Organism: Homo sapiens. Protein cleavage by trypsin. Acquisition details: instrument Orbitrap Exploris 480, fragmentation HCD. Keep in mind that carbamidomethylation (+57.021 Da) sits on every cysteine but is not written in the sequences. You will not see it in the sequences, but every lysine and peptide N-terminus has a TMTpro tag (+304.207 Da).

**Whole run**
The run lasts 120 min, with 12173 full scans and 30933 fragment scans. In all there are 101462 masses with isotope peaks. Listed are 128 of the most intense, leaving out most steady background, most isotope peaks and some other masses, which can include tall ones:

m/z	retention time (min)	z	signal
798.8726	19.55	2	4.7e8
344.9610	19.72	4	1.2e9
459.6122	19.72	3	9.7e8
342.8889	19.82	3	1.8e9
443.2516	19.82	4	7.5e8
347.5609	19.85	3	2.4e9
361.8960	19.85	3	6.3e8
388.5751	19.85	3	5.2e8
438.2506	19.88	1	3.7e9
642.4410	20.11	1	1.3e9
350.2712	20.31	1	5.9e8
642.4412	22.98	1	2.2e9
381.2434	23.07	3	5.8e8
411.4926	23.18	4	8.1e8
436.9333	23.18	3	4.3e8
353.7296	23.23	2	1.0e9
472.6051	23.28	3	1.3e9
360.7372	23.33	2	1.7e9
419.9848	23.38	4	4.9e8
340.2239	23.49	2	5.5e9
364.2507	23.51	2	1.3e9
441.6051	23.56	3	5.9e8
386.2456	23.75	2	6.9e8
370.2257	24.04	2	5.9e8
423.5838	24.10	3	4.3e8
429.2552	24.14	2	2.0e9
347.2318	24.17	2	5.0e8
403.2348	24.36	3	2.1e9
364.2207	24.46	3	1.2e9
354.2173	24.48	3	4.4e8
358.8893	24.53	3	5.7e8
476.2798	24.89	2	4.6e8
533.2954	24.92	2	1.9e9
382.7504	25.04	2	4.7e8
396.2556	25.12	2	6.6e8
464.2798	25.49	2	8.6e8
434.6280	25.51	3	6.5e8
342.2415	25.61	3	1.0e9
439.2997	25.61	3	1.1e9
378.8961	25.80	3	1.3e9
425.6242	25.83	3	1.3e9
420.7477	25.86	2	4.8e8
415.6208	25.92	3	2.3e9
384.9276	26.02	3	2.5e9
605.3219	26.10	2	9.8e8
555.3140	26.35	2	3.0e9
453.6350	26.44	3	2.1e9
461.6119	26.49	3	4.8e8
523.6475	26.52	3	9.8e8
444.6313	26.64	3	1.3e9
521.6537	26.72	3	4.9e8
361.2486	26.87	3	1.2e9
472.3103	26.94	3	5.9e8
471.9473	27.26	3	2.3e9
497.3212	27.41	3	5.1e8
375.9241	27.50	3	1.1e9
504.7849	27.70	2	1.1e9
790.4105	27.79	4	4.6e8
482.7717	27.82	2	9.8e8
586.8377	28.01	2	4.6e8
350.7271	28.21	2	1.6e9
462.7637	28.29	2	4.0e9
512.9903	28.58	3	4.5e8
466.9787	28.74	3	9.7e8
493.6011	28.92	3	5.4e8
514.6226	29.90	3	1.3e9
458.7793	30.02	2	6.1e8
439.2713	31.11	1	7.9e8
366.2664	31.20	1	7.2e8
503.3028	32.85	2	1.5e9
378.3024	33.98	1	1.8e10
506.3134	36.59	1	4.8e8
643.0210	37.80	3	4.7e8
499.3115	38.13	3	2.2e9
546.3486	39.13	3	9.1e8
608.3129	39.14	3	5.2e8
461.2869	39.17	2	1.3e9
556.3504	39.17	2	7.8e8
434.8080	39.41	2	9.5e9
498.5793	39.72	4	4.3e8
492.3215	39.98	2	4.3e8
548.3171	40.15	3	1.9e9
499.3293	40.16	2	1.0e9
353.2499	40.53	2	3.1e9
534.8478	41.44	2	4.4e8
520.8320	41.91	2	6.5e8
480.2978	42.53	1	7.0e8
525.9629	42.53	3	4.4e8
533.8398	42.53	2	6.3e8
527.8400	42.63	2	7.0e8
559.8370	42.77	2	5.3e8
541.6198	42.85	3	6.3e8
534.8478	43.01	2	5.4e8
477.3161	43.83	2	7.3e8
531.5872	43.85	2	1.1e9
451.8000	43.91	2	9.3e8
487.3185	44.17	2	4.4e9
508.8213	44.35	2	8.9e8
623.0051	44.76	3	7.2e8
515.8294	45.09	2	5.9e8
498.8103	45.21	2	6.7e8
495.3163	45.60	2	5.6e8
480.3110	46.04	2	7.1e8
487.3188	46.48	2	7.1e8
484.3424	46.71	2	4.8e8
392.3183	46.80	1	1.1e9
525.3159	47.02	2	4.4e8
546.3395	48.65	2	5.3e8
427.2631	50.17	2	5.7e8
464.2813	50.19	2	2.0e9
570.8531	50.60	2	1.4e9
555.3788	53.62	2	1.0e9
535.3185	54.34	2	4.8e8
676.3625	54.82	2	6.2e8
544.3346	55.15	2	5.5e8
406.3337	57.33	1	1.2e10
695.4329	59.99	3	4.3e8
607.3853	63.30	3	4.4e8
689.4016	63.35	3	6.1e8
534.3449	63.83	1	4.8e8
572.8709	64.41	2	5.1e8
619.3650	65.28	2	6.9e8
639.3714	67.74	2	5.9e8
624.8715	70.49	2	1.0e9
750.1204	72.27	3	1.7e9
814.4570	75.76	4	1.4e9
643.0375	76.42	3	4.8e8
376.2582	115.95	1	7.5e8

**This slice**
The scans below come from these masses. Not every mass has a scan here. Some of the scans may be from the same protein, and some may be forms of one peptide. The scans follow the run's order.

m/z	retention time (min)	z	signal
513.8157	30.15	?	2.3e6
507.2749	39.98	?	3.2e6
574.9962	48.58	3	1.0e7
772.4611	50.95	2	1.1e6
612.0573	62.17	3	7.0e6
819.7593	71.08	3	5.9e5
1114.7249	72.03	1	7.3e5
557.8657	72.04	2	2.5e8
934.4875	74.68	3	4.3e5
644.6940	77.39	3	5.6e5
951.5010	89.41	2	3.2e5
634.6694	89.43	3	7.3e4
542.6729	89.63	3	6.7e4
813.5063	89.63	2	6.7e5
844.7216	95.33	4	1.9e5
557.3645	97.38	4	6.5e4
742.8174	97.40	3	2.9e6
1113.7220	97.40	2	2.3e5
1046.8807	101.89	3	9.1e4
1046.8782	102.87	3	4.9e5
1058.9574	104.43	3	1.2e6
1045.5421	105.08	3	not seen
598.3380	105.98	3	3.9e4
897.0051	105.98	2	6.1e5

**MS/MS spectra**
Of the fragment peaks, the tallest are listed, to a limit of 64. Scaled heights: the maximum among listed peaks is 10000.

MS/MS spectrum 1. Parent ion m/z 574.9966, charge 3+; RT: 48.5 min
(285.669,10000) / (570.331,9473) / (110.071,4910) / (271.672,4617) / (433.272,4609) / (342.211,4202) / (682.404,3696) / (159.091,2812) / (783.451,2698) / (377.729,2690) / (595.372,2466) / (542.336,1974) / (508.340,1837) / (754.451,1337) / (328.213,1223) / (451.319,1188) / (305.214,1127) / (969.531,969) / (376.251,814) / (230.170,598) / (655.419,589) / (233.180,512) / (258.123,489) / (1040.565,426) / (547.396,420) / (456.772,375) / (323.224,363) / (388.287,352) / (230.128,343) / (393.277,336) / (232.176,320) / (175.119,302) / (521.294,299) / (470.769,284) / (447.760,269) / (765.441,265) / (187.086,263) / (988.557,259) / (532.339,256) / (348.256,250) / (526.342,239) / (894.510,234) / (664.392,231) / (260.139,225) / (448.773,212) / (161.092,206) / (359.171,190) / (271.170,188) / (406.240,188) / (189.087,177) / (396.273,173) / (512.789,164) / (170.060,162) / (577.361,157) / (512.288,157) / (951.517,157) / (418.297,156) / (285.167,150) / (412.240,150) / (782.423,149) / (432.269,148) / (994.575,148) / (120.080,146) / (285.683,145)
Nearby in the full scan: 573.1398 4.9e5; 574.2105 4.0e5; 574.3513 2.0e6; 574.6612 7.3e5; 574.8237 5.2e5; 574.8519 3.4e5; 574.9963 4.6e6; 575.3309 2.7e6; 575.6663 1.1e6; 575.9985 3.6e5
Best match: AGHIAWTSSGK (near certain)
Protein: Apolipoprotein B-100 (APOB, P04114)
Peak identities: y1 (451.319); y2 (508.340); y3 (595.372); y4 (682.404); y5 (783.451); y6 (969.531); y7 (1040.565); b1 (376.251); b2 (433.272); b3 (570.331); b3^2+ (285.669); b4^2+ (342.211); b5 (754.451); b5^2+ (377.729); b6^2+ (470.769); b7^2+ (521.294); y3-18 (577.361); y4-18 (664.392); y5-18 (765.441); y6-18 (951.517); b7-18^2+ (512.288); a1 (348.256); a3 (542.336); int TS-28 (161.092); int TS (189.087); int AW-28 (230.128); int AW (258.123); int AWT (359.171); H immonium (110.071); W immonium (159.091); whole tag (305.214); b7-18^2+ M+1 (512.789)

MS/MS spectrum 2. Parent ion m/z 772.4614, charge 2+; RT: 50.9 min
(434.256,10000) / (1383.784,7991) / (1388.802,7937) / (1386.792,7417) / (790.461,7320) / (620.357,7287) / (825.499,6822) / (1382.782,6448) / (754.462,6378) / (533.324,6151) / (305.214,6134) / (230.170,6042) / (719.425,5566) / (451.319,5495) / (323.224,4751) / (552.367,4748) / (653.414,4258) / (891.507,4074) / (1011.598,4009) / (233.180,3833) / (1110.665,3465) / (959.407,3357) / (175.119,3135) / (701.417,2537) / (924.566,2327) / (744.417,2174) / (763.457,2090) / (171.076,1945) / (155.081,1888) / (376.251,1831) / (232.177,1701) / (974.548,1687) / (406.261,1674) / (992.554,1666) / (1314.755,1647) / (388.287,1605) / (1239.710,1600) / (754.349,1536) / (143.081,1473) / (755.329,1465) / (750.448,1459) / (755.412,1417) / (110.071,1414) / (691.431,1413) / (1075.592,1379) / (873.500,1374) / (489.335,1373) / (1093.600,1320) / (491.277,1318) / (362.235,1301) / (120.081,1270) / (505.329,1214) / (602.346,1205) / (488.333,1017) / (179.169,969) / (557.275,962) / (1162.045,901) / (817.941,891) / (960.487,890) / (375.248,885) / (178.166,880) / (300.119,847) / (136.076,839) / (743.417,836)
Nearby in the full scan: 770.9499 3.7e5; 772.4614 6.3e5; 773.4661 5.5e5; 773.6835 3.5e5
Best match: EVSVATTTK (near certain)
Protein: Apolipoprotein B-100 (APOB, P04114)
Peak identities: y1 (451.319); y2 (552.367); y3 (653.414); y4 (754.462); y5 (825.499); y6 (924.566); y7 (1011.598); y8 (1110.665); b1 (434.256); b2 (533.324); b3 (620.357); b4 (719.425); b5 (790.461); b6 (891.507); b7 (992.554); b8 (1093.600); b3-18 (602.346); b4-18 (701.417); b6-18 (873.500); b7-18 (974.548); b8-18 (1075.592); a1 (406.261); a2 (505.329); a4 (691.431); precursor-18^2+ (763.457); whole tag (305.214)

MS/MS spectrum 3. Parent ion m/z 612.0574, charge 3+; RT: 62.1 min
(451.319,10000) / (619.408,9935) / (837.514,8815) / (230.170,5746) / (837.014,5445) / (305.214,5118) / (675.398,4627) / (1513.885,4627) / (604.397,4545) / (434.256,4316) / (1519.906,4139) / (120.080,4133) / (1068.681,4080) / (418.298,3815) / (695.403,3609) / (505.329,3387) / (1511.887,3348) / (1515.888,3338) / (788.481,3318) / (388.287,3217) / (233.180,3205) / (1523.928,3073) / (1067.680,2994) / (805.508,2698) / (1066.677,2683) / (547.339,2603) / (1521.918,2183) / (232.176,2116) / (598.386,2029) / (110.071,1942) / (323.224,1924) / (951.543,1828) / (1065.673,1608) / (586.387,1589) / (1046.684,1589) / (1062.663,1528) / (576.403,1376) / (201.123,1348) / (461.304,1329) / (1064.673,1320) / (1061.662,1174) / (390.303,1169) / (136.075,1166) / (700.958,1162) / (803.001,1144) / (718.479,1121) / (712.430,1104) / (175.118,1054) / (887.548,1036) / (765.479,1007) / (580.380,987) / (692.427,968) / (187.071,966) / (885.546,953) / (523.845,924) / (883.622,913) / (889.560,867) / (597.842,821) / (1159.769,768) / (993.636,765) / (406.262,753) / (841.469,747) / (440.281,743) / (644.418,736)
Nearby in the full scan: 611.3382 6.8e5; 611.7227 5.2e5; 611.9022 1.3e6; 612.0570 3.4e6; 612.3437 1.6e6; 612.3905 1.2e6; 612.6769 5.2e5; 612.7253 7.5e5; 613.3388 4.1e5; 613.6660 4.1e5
Best match: EIQIYKK (near certain)
Protein: Apolipoprotein B-100 (APOB, P04114)
Peak identities: y1 (451.319); y2 (883.622); y3 (1046.684); y3^2+ (523.845); y4 (1159.769); y5^2+ (644.418); y6^2+ (700.958); b1 (434.256); b2 (547.339); b3 (675.398); b4 (788.481); b5 (951.543); b6^2+ (692.427); a1 (406.262); int QIYK (837.514); Y immonium (136.075); whole tag (305.214)

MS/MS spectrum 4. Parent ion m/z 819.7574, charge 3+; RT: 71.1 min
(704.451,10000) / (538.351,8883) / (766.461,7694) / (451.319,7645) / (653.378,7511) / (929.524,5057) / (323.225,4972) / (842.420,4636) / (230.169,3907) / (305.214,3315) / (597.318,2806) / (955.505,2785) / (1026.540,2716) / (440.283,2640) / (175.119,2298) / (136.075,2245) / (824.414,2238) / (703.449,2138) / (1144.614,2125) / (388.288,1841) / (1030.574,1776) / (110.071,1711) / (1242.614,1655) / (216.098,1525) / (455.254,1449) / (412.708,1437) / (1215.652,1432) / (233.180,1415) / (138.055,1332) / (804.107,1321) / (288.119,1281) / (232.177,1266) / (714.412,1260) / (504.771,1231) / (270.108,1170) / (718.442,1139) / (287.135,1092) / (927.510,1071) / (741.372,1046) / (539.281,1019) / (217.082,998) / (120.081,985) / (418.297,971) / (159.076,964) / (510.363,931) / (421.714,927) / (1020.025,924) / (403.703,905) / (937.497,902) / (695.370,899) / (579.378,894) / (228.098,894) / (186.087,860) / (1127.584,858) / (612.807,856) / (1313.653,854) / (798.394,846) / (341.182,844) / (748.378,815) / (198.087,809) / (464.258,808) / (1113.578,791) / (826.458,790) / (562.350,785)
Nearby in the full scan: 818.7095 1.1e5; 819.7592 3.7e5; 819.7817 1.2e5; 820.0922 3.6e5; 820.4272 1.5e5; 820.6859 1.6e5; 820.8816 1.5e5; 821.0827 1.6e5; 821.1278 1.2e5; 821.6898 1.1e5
Best match: EYSGTIASEANTYLN(deam)SK (near certain)
Protein: Apolipoprotein B-100 (APOB, P04114)
Peak identities: y1 (451.319); y2 (538.351); y3 (653.378); y4 (766.461); y5 (929.524); y6 (1030.574); y7 (1144.614); y8 (1215.652); b2 (597.318); b4 (741.372); b5 (842.420); b6 (955.505); b7 (1026.540); b8 (1113.578); b9 (1242.614); b10 (1313.653); y7-17 (1127.584); b5-18 (824.414); b6-18 (937.497); a6 (927.510); int GT (159.076); int AN (186.087); int NT-18 (198.087); int NT (216.098); int SE (217.082); int ASE-18 (270.108); int ANT (287.135); int ASE (288.119); Y immonium (136.075); whole tag (305.214)

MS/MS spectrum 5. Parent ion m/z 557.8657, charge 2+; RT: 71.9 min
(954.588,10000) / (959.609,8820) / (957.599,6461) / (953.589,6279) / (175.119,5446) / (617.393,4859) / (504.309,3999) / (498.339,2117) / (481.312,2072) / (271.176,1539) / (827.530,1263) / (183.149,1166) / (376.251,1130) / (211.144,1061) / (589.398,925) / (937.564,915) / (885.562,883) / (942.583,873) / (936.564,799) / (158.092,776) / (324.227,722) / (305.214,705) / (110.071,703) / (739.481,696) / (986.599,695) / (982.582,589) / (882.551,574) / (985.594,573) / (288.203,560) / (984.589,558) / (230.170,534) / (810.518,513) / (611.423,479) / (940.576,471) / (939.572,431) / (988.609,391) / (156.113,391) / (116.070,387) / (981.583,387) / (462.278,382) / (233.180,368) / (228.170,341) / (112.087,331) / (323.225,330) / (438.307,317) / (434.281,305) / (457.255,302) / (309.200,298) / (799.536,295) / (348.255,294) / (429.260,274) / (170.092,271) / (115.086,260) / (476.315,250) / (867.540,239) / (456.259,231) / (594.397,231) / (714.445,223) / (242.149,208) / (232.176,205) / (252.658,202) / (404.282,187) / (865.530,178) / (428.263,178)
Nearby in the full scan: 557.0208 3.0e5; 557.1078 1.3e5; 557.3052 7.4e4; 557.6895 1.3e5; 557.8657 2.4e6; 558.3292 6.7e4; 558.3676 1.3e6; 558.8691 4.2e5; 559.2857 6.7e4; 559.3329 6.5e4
Best match: AQIPILR (near certain)
Protein: Apolipoprotein B-100 (APOB, P04114)
Peak identities: y1 (175.119); y2 (288.203); y4 (498.339); y5 (611.423); y6 (739.481); b1 (376.251); b2 (504.309); b3 (617.393); b4 (714.445); b5 (827.530); y1-17 (158.092); y2-17 (271.176); y4-17 (481.312); y5-17 (594.397); a1 (348.255); a2 (476.315); a3 (589.398); a5 (799.536); int IPI (324.227); R-17 immonium (112.087); whole tag (305.214)

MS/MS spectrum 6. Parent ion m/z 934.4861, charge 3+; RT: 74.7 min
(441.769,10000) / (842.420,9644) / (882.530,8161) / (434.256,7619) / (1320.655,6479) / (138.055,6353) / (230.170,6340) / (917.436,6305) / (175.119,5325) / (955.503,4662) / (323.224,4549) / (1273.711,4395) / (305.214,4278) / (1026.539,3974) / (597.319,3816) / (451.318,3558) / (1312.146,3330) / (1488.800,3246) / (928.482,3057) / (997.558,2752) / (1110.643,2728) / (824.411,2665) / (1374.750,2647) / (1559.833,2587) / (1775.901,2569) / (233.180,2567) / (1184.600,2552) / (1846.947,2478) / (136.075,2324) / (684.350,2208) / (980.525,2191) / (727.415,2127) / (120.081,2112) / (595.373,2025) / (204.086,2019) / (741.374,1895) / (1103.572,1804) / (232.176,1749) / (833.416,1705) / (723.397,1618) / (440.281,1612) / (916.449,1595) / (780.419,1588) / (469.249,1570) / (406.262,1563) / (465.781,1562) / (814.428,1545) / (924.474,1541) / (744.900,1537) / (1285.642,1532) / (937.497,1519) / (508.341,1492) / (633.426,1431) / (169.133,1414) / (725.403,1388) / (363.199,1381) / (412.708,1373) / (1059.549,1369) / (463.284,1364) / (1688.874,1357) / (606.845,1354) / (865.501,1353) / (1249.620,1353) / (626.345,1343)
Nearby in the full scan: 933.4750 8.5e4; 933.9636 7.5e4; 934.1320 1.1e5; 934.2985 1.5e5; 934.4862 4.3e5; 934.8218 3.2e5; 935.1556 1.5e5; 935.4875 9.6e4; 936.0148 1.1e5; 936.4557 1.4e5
Compared with scan 4, this peptide measures about 344.19 Da heavier. Shared peaks include scan 4's b2, b4, b5, b6 and b7. Moved by the same mass: scan 4's y2 to 882.530 (y5 here), y3 to 997.558 (y6 here), y4 to 1110.643 (y7 here), y5 to 1273.711 (y8 here), y6 to 1374.750 (y9 here).
Best match: EYSGTIASEANTYLN(deam)SKSTR (near certain)
Protein: Apolipoprotein B-100 (APOB, P04114)
Peak identities: y1 (175.119); y3 (363.199); y5 (882.530); y5^2+ (441.769); y6 (997.558); y7 (1110.643); y8 (1273.711); y9 (1374.750); y10 (1488.800); y10^2+ (744.900); y11 (1559.833); y11^2+ (780.419); y12 (1688.874); y13 (1775.901); y14 (1846.947); y15^2+ (980.525); y17^2+ (1059.549); y19^2+ (1184.600); b1 (434.256); b2 (597.319); b3 (684.350); b4 (741.374); b5 (842.420); b6 (955.503); b7 (1026.539); y5-17 (865.501); b5-18 (824.411); b6-18 (937.497); a1 (406.262); a5 (814.428); precursor-18^3+ (928.482); Y immonium (136.075); whole tag (305.214)

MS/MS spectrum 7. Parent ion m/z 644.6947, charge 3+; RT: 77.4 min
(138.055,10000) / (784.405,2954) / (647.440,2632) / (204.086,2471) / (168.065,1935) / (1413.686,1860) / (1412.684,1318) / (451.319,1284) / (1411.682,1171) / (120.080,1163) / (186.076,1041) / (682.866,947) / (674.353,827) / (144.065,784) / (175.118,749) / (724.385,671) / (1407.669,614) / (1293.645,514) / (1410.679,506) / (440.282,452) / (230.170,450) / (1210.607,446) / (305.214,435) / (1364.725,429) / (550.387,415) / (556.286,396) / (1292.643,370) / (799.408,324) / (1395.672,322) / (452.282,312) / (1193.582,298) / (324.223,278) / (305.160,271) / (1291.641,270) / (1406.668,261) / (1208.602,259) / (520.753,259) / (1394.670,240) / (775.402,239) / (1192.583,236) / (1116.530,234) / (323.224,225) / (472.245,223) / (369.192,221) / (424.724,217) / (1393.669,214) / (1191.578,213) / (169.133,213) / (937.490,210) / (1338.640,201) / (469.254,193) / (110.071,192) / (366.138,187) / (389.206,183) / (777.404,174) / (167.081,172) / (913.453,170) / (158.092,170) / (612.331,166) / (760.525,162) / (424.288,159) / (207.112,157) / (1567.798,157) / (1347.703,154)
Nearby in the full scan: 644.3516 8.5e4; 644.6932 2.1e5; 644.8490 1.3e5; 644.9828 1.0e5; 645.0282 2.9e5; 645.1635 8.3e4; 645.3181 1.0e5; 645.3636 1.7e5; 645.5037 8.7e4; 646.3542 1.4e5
Best match: NPN(deam)GYSFSIPVK (toss-up) / N(deam)PNGYSFSIPVK (long shot)
Protein: Apolipoprotein B-100 (APOB, P04114), if the peptide is right
Peak identities (best match): y1 (451.319); y2 (550.387); y3 (647.440); y3^2+ (324.223); y4 (760.525); F immonium (120.080); whole tag (305.214)

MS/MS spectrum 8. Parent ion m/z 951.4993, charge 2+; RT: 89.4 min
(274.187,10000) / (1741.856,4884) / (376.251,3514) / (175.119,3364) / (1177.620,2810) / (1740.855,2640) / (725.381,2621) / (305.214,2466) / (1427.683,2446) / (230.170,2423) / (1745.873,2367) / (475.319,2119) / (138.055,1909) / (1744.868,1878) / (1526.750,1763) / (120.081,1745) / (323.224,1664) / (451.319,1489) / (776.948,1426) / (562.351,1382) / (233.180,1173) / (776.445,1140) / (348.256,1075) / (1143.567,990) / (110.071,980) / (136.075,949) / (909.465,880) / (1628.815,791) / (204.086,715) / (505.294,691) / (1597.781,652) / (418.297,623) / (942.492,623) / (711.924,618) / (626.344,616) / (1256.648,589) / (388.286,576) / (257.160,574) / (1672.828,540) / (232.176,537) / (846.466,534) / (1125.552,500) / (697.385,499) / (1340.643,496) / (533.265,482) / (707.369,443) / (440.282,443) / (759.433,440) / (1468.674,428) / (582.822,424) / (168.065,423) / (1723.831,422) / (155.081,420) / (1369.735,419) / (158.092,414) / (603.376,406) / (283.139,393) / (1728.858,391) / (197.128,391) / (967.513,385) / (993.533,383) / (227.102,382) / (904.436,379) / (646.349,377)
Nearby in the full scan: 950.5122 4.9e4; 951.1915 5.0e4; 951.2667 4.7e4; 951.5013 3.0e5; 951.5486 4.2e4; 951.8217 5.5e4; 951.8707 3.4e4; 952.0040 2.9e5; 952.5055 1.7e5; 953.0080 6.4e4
Best match: AVSM(diox)PSFSILGSDVR (very likely)
Protein: Apolipoprotein B-100 (APOB, P04114)
Peak identities: y1 (175.119); y2 (274.187); y5 (533.265); y6 (646.349); y7 (759.433); y8 (846.466); y9 (993.533); y11 (1177.620); y12 (1340.643); y13 (1427.683); y14 (1526.750); b1 (376.251); b2 (475.319); b3 (562.351); b4 (725.381); b6 (909.465); b8 (1143.567); b9 (1256.648); b10 (1369.735); b13 (1628.815); y1-17 (158.092); y2-17 (257.160); b4-18 (707.369); b8-18 (1125.552); a1 (348.256); a4 (697.385); precursor-18^2+ (942.492); F immonium (120.081); whole tag (305.214)

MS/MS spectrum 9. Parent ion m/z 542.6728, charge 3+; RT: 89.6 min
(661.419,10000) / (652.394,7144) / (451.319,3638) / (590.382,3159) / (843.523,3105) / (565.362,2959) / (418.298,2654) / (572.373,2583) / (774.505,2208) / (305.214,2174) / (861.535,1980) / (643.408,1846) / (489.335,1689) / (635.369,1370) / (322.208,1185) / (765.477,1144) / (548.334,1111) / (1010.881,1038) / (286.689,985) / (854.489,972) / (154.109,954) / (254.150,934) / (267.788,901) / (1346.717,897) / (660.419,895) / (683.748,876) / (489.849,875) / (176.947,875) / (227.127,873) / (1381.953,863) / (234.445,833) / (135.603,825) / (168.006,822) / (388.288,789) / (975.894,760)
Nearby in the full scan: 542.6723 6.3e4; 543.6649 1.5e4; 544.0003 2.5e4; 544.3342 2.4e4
Best match: LATALSLSNK (near certain)
Protein: Apolipoprotein B-100 (APOB, P04114)
Peak identities: y1 (451.319); y2 (565.362); y3 (652.394); y4 (765.477); b1 (418.298); b2 (489.335); b3 (590.382); b4 (661.419); b5 (774.505); b6 (861.535); y2-17 (548.334); y3-17 (635.369); b3-18 (572.373); b4-18 (643.408); b6-18 (843.523); whole tag (305.214)

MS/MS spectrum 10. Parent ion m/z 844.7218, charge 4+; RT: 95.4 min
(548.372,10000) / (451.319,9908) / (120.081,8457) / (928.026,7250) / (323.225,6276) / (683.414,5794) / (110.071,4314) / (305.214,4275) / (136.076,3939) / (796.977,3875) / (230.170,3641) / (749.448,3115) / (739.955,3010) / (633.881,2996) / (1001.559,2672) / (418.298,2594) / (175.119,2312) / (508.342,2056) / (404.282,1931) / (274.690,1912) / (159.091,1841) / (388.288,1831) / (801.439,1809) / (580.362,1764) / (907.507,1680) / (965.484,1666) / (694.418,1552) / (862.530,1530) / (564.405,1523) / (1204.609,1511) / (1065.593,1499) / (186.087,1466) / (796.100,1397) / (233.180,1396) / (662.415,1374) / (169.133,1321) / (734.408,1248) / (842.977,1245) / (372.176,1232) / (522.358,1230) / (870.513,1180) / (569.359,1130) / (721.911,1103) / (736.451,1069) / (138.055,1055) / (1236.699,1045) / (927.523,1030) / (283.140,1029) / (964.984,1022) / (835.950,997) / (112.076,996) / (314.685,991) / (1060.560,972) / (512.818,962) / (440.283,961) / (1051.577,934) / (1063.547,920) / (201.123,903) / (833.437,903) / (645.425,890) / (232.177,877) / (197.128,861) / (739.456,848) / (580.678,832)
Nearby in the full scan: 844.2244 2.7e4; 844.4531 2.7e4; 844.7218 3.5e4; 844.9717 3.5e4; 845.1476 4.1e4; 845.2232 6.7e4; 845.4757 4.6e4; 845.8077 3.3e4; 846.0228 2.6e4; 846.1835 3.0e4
Best match: GE(me)SKLEVLNFDFQANAQLSNPK (very likely)
Protein: Apolipoprotein B-100 (APOB, P04114)
Peak identities: y1 (451.319); y2 (548.372); y2^2+ (274.690); y3 (662.415); y4 (749.448); y5 (862.530); b4^2+ (512.818); b5^2+ (569.359); b6^2+ (633.881); b7^2+ (683.414); b8^2+ (739.955); b9^2+ (796.977); b10^2+ (870.513); b11^2+ (928.026); b12^2+ (1001.559); b13^2+ (1065.593); int AN (186.087); int LS (201.123); F immonium (120.081); whole tag (305.214)

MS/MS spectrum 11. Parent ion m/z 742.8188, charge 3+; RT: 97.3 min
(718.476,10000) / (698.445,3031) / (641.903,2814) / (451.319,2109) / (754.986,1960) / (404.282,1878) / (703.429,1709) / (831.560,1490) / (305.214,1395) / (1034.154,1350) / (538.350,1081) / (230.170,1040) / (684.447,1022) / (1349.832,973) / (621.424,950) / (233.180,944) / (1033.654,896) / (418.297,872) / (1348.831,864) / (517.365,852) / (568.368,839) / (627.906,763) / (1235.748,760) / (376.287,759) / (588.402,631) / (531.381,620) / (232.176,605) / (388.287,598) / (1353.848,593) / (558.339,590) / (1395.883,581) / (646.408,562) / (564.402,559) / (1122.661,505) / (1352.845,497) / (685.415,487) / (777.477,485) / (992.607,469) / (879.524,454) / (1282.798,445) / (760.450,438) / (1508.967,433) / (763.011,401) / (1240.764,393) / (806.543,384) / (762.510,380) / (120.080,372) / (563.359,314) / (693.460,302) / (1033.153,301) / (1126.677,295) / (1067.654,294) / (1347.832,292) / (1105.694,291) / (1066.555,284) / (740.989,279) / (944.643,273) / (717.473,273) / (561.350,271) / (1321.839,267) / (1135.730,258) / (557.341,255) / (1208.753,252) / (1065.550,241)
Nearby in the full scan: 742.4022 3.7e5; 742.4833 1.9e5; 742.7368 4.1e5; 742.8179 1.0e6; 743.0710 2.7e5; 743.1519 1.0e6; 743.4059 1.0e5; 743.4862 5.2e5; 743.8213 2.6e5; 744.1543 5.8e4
Best match: VLADKFIIPGLK (near certain)
Protein: Apolipoprotein B-100 (APOB, P04114)
Peak identities: y1 (451.319); y2 (564.402); y3 (621.424); y4 (718.476); y5 (831.560); y6 (944.643); y8^2+ (762.510); b1 (404.282); b2 (517.365); b3 (588.402); b4 (703.429); b5 (1135.730); b5^2+ (568.368); b6 (1282.798); b6^2+ (641.903); b7 (1395.883); b7^2+ (698.445); b8 (1508.967); b8^2+ (754.986); b4-18 (685.415); a1 (376.287); int KFI (693.460); int KFII (806.543); F immonium (120.080); whole tag (305.214); y8^2+ M+1 (763.011)

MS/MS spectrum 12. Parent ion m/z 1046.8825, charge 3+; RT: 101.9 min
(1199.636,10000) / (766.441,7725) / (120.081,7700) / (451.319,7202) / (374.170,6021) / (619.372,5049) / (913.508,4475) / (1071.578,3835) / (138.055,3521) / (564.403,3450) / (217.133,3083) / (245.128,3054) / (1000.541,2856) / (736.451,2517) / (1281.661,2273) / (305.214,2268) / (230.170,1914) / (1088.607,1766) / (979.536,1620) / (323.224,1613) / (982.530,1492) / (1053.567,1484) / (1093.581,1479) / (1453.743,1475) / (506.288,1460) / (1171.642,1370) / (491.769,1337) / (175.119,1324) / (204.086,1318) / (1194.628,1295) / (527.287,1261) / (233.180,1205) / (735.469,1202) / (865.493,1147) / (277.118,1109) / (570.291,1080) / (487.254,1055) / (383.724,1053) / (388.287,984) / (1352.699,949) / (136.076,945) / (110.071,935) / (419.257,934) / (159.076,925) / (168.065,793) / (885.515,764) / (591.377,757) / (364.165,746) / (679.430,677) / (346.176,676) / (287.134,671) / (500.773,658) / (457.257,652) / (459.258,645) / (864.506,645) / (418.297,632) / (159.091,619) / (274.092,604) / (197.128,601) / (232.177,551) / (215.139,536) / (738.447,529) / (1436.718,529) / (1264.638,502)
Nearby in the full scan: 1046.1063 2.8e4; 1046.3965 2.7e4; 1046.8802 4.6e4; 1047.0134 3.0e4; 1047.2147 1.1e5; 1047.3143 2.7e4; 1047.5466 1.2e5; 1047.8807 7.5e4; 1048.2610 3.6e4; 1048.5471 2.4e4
Best match: NSLFFSAQPFEITASTNNEGN(deam)LK (very likely)
Protein: Apolipoprotein B-100 (APOB, P04114)
Peak identities: y1 (451.319); y2 (564.403); y3 (679.430); y4 (736.451); y5 (865.493); y6 (979.536); y7 (1093.581); y8 (1194.628); y9 (1281.661); y10 (1352.699); y11 (1453.743); b1 (419.257); b2 (506.288); b3 (619.372); b4 (766.441); b5 (913.508); b6 (1000.541); b7 (1071.578); b8 (1199.636); y9-17 (1264.638); y11-17 (1436.718); b6-18 (982.530); b7-18 (1053.567); a3 (591.377); a4 (738.447); a5 (885.515); a8 (1171.642); int SA (159.076); int IT-18 (197.128); int IT (215.139); int PF-28 (217.133); int PF (245.128); int FE (277.118); int SAQ (287.134); int PFE (374.170); int PFEI (487.254); F immonium (120.081); whole tag (305.214)

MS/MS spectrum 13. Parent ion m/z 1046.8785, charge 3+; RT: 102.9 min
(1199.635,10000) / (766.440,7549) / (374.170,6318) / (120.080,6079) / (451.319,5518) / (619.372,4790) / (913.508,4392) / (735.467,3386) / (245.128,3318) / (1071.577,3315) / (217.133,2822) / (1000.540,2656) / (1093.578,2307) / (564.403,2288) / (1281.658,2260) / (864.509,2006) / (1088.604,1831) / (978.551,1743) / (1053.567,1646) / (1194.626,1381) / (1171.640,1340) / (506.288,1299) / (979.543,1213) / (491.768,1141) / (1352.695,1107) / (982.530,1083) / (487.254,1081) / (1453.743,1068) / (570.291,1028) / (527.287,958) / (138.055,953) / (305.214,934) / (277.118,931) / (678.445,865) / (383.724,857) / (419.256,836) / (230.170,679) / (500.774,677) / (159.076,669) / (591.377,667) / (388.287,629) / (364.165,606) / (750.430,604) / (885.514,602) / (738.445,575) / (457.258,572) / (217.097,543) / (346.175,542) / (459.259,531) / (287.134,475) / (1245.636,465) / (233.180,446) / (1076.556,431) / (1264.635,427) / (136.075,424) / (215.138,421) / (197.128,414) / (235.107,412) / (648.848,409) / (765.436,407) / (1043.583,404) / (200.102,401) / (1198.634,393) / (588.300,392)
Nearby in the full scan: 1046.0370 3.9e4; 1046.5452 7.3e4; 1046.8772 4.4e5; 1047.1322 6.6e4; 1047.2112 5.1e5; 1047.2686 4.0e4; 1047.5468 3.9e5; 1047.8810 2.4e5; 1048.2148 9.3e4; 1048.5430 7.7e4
The same precursor as scan 12. A modification may sit on another residue here, which would move the fragments between the two sites. The peaks in common include that scan's b8, y1, y2, y7, y8, y9, y10 and y11.
Best match: NSLFFSAQPFEITASTN(deam)NEGNLK (likely) / NSLFFSAQPFEITASTNN(deam)EGNLK (long shot)
Same sequence; the site is what is uncertain.
Protein: Apolipoprotein B-100 (APOB, P04114)
Peak identities (best match): y1 (451.319); y2 (564.403); y3 (678.445); y4 (735.467); y5 (864.509); y6 (978.551); y7 (1093.578); y8 (1194.626); y9 (1281.658); y10 (1352.695); y11 (1453.743); b1 (419.256); b2 (506.288); b3 (619.372); b4 (766.440); b5 (913.508); b6 (1000.540); b7 (1071.577); b8 (1199.635); y7-17 (1076.556); y9-17 (1264.635); b6-18 (982.530); b7-18 (1053.567); a3 (591.377); a4 (738.445); a5 (885.514); a7 (1043.583); a8 (1171.640); int SA (159.076); int IT-18 (197.128); int AQ (200.102); int IT (215.138); int FS-18 (217.097); int PF-28 (217.133); int FS (235.107); int PF (245.128); int FE (277.118); int SAQ (287.134); int PFE (374.170); int PFEI (487.254); int PFEIT (588.300); F immonium (120.080); whole tag (305.214)

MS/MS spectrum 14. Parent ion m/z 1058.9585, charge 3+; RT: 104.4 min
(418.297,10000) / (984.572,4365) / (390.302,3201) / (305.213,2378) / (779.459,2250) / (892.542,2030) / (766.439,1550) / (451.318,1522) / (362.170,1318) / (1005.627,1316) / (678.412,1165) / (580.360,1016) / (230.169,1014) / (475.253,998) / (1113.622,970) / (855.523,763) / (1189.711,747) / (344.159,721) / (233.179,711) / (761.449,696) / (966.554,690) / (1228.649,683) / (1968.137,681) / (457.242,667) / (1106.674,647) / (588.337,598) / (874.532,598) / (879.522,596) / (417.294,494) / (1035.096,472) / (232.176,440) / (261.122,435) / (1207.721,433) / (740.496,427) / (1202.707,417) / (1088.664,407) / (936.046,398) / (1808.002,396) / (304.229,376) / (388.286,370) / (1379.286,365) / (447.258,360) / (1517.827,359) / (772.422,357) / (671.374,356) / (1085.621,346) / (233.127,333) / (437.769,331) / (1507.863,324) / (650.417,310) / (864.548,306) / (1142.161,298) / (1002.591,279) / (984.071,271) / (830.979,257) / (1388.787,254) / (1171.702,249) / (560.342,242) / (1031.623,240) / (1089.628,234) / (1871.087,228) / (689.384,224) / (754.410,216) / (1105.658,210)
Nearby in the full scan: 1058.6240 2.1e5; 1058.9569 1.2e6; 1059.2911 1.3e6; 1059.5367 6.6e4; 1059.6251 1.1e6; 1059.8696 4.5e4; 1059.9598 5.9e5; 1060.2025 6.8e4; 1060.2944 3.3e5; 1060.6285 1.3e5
Best match: LPYTIITTPPLKDFSLWEK (near certain)
Protein: Apolipoprotein B-100 (APOB, P04114)
Peak identities: y1 (451.318); y2 (580.360); y3 (766.439); y4 (879.522); y5 (966.554); y6 (1113.622); y7 (1228.649); y8^2+ (830.979); y10 (1871.087); y10^2+ (936.046); y11 (1968.137); y11^2+ (984.572); y12^2+ (1035.096); y13^2+ (1085.621); y14^2+ (1142.161); y18^2+ (1379.286); b1 (418.297); b3 (678.412); b4 (779.459); b5 (892.542); b6 (1005.627); b7 (1106.674); b8 (1207.721); b13^2+ (1031.623); b4-18 (761.449); b5-18 (874.532); b7-18 (1088.664); b8-18 (1189.711); a1 (390.302); a3 (650.417); a5 (864.548); int PY-28 (233.127); int PY (261.122); int PYT-18 (344.159); int PYT (362.170); int PYTI (475.253); int PYTII (588.337); int PYTIIT (689.384); int PPLK (740.496); int PPLKD (855.523); int PPLKDF (1002.591); whole tag (305.213)

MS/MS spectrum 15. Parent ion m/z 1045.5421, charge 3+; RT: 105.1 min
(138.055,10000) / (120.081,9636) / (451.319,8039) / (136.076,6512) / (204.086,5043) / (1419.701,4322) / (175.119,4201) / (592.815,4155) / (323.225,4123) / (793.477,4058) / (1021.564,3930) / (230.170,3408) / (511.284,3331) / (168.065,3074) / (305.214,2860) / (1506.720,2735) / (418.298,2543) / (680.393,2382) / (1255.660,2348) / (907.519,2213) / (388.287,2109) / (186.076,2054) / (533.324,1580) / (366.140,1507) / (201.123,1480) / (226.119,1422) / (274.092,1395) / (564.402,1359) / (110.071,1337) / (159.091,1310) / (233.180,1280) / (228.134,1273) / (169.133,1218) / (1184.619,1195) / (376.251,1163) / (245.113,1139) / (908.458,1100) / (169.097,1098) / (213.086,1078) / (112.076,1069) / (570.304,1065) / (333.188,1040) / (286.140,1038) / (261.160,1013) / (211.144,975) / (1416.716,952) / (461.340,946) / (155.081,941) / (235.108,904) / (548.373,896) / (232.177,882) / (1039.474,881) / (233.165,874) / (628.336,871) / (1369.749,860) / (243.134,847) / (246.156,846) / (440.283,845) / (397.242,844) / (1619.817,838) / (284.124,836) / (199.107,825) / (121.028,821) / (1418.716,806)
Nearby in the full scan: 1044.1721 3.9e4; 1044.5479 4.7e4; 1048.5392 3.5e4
Best match: IDFLNNYALFLSPSAQQASW(kyn)QVSAR (likely)
Protein: Apolipoprotein B-100 (APOB, P04114), if the peptide is right
Peak identities: y1 (175.119); y2 (246.156); y3 (333.188); y8 (908.458); y13 (1419.701); y14 (1506.720); y15 (1619.817); b1 (418.298); b2 (533.324); b3 (680.393); b4 (793.477); b5 (907.519); b6 (1021.564); b7 (1184.619); b8 (1255.660); F immonium (120.081); Y immonium (136.076); W immonium (159.091); whole tag (305.214)

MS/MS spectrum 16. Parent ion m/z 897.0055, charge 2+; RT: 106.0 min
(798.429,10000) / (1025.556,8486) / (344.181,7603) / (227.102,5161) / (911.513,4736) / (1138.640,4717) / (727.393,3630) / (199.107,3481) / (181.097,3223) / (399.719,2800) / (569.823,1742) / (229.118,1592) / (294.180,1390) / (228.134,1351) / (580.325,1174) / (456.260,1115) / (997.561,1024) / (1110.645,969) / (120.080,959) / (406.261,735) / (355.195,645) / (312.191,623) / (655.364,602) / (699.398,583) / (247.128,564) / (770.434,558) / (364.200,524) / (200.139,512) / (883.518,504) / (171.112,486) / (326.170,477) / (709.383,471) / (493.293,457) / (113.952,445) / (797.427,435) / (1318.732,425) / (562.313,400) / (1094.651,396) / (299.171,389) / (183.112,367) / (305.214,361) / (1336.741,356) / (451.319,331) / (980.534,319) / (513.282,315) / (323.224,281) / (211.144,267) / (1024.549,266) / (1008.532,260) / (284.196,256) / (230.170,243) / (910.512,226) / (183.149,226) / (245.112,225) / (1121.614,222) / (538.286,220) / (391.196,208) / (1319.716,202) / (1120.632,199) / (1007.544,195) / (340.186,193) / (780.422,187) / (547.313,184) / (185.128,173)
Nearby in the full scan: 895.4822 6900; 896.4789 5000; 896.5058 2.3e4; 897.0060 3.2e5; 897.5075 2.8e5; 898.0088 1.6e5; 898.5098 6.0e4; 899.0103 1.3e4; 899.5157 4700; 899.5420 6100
Best match: TSSFALNLPTLPEV (near certain)
Protein: Apolipoprotein B-100 (APOB, P04114)
Peak identities: y2 (247.128); y3 (344.181); y6 (655.364); b1 (406.261); b2 (493.293); b3 (580.325); b4 (727.393); b5 (798.429); b6 (911.513); b7 (1025.556); b8 (1138.640); b10 (1336.741); y2-18 (229.118); y3-18 (326.170); b3-18 (562.313); b4-18 (709.383); b5-18 (780.422); b7-18 (1007.544); b7-17 (1008.532); b8-18 (1120.632); b8-17 (1121.614); b10-18 (1318.732); b10-17 (1319.716); a4 (699.398); a5 (770.434); a6 (883.518); a7 (997.561); a8 (1110.645); int PT-28 (171.112); int PT-18 (181.097); int LP-28 (183.149); int AL (185.128); int PT (199.107); int LN-28 (200.139); int LP (211.144); int PE (227.102); int LN (228.134); int LPT-18 (294.180); int ALN (299.171); int LPT (312.191); int LPE (340.186); int PTLPE (538.286); F immonium (120.080); whole tag (305.214)

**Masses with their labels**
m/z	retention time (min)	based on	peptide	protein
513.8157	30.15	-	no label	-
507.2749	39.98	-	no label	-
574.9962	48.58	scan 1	AGHIAWTSSGK	APOB
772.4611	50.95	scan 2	EVSVATTTK	APOB
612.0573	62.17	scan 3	EIQIYKK	APOB
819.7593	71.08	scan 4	EYSGTIASEANTYLN(deam)SK	APOB
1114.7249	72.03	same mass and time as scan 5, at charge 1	AQIPILR	APOB
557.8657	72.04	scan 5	AQIPILR	APOB
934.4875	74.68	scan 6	EYSGTIASEANTYLN(deam)SKSTR	APOB
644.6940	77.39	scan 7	NPN(deam)GYSFSIPVK (only a guess)	APOB, if the peptide is right
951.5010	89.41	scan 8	AVSM(diox)PSFSILGSDVR	APOB
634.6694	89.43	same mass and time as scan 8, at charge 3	AVSM(diox)PSFSILGSDVR	APOB
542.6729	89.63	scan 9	LATALSLSNK	APOB
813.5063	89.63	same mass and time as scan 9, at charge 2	LATALSLSNK	APOB
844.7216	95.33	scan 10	GE(me)SKLEVLNFDFQANAQLSNPK	APOB
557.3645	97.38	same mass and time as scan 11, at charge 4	VLADKFIIPGLK	APOB
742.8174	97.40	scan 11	VLADKFIIPGLK	APOB
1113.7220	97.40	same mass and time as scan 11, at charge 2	VLADKFIIPGLK	APOB
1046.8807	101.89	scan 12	NSLFFSAQPFEITASTNNEGN(deam)LK	APOB
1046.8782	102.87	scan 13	NSLFFSAQPFEITASTN(deam)NEGNLK (site uncertain)	APOB
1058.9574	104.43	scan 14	LPYTIITTPPLKDFSLWEK	APOB
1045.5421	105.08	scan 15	IDFLNNYALFLSPSAQQASW(kyn)QVSAR (uncertain)	APOB, if the peptide is right
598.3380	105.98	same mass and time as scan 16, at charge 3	TSSFALNLPTLPEV	APOB
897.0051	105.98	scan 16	TSSFALNLPTLPEV	APOB

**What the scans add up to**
- Scans 1, 2, 3, 4, 5, 6, 8, 9, 10, 11, 12, 13, 14 and 16: 13 peptides of Apolipoprotein B-100 (APOB, P04114). These scans cover residues 2797-2818, 2916-2926, 3035-3057, 3137-3155, 3277-3291, 3395-3404, 3422-3437, 3508-3527, 3725-3736, 3767-3773 and 3776-3789 of its 4563 residues. Scans 7 and 15 may belong here too.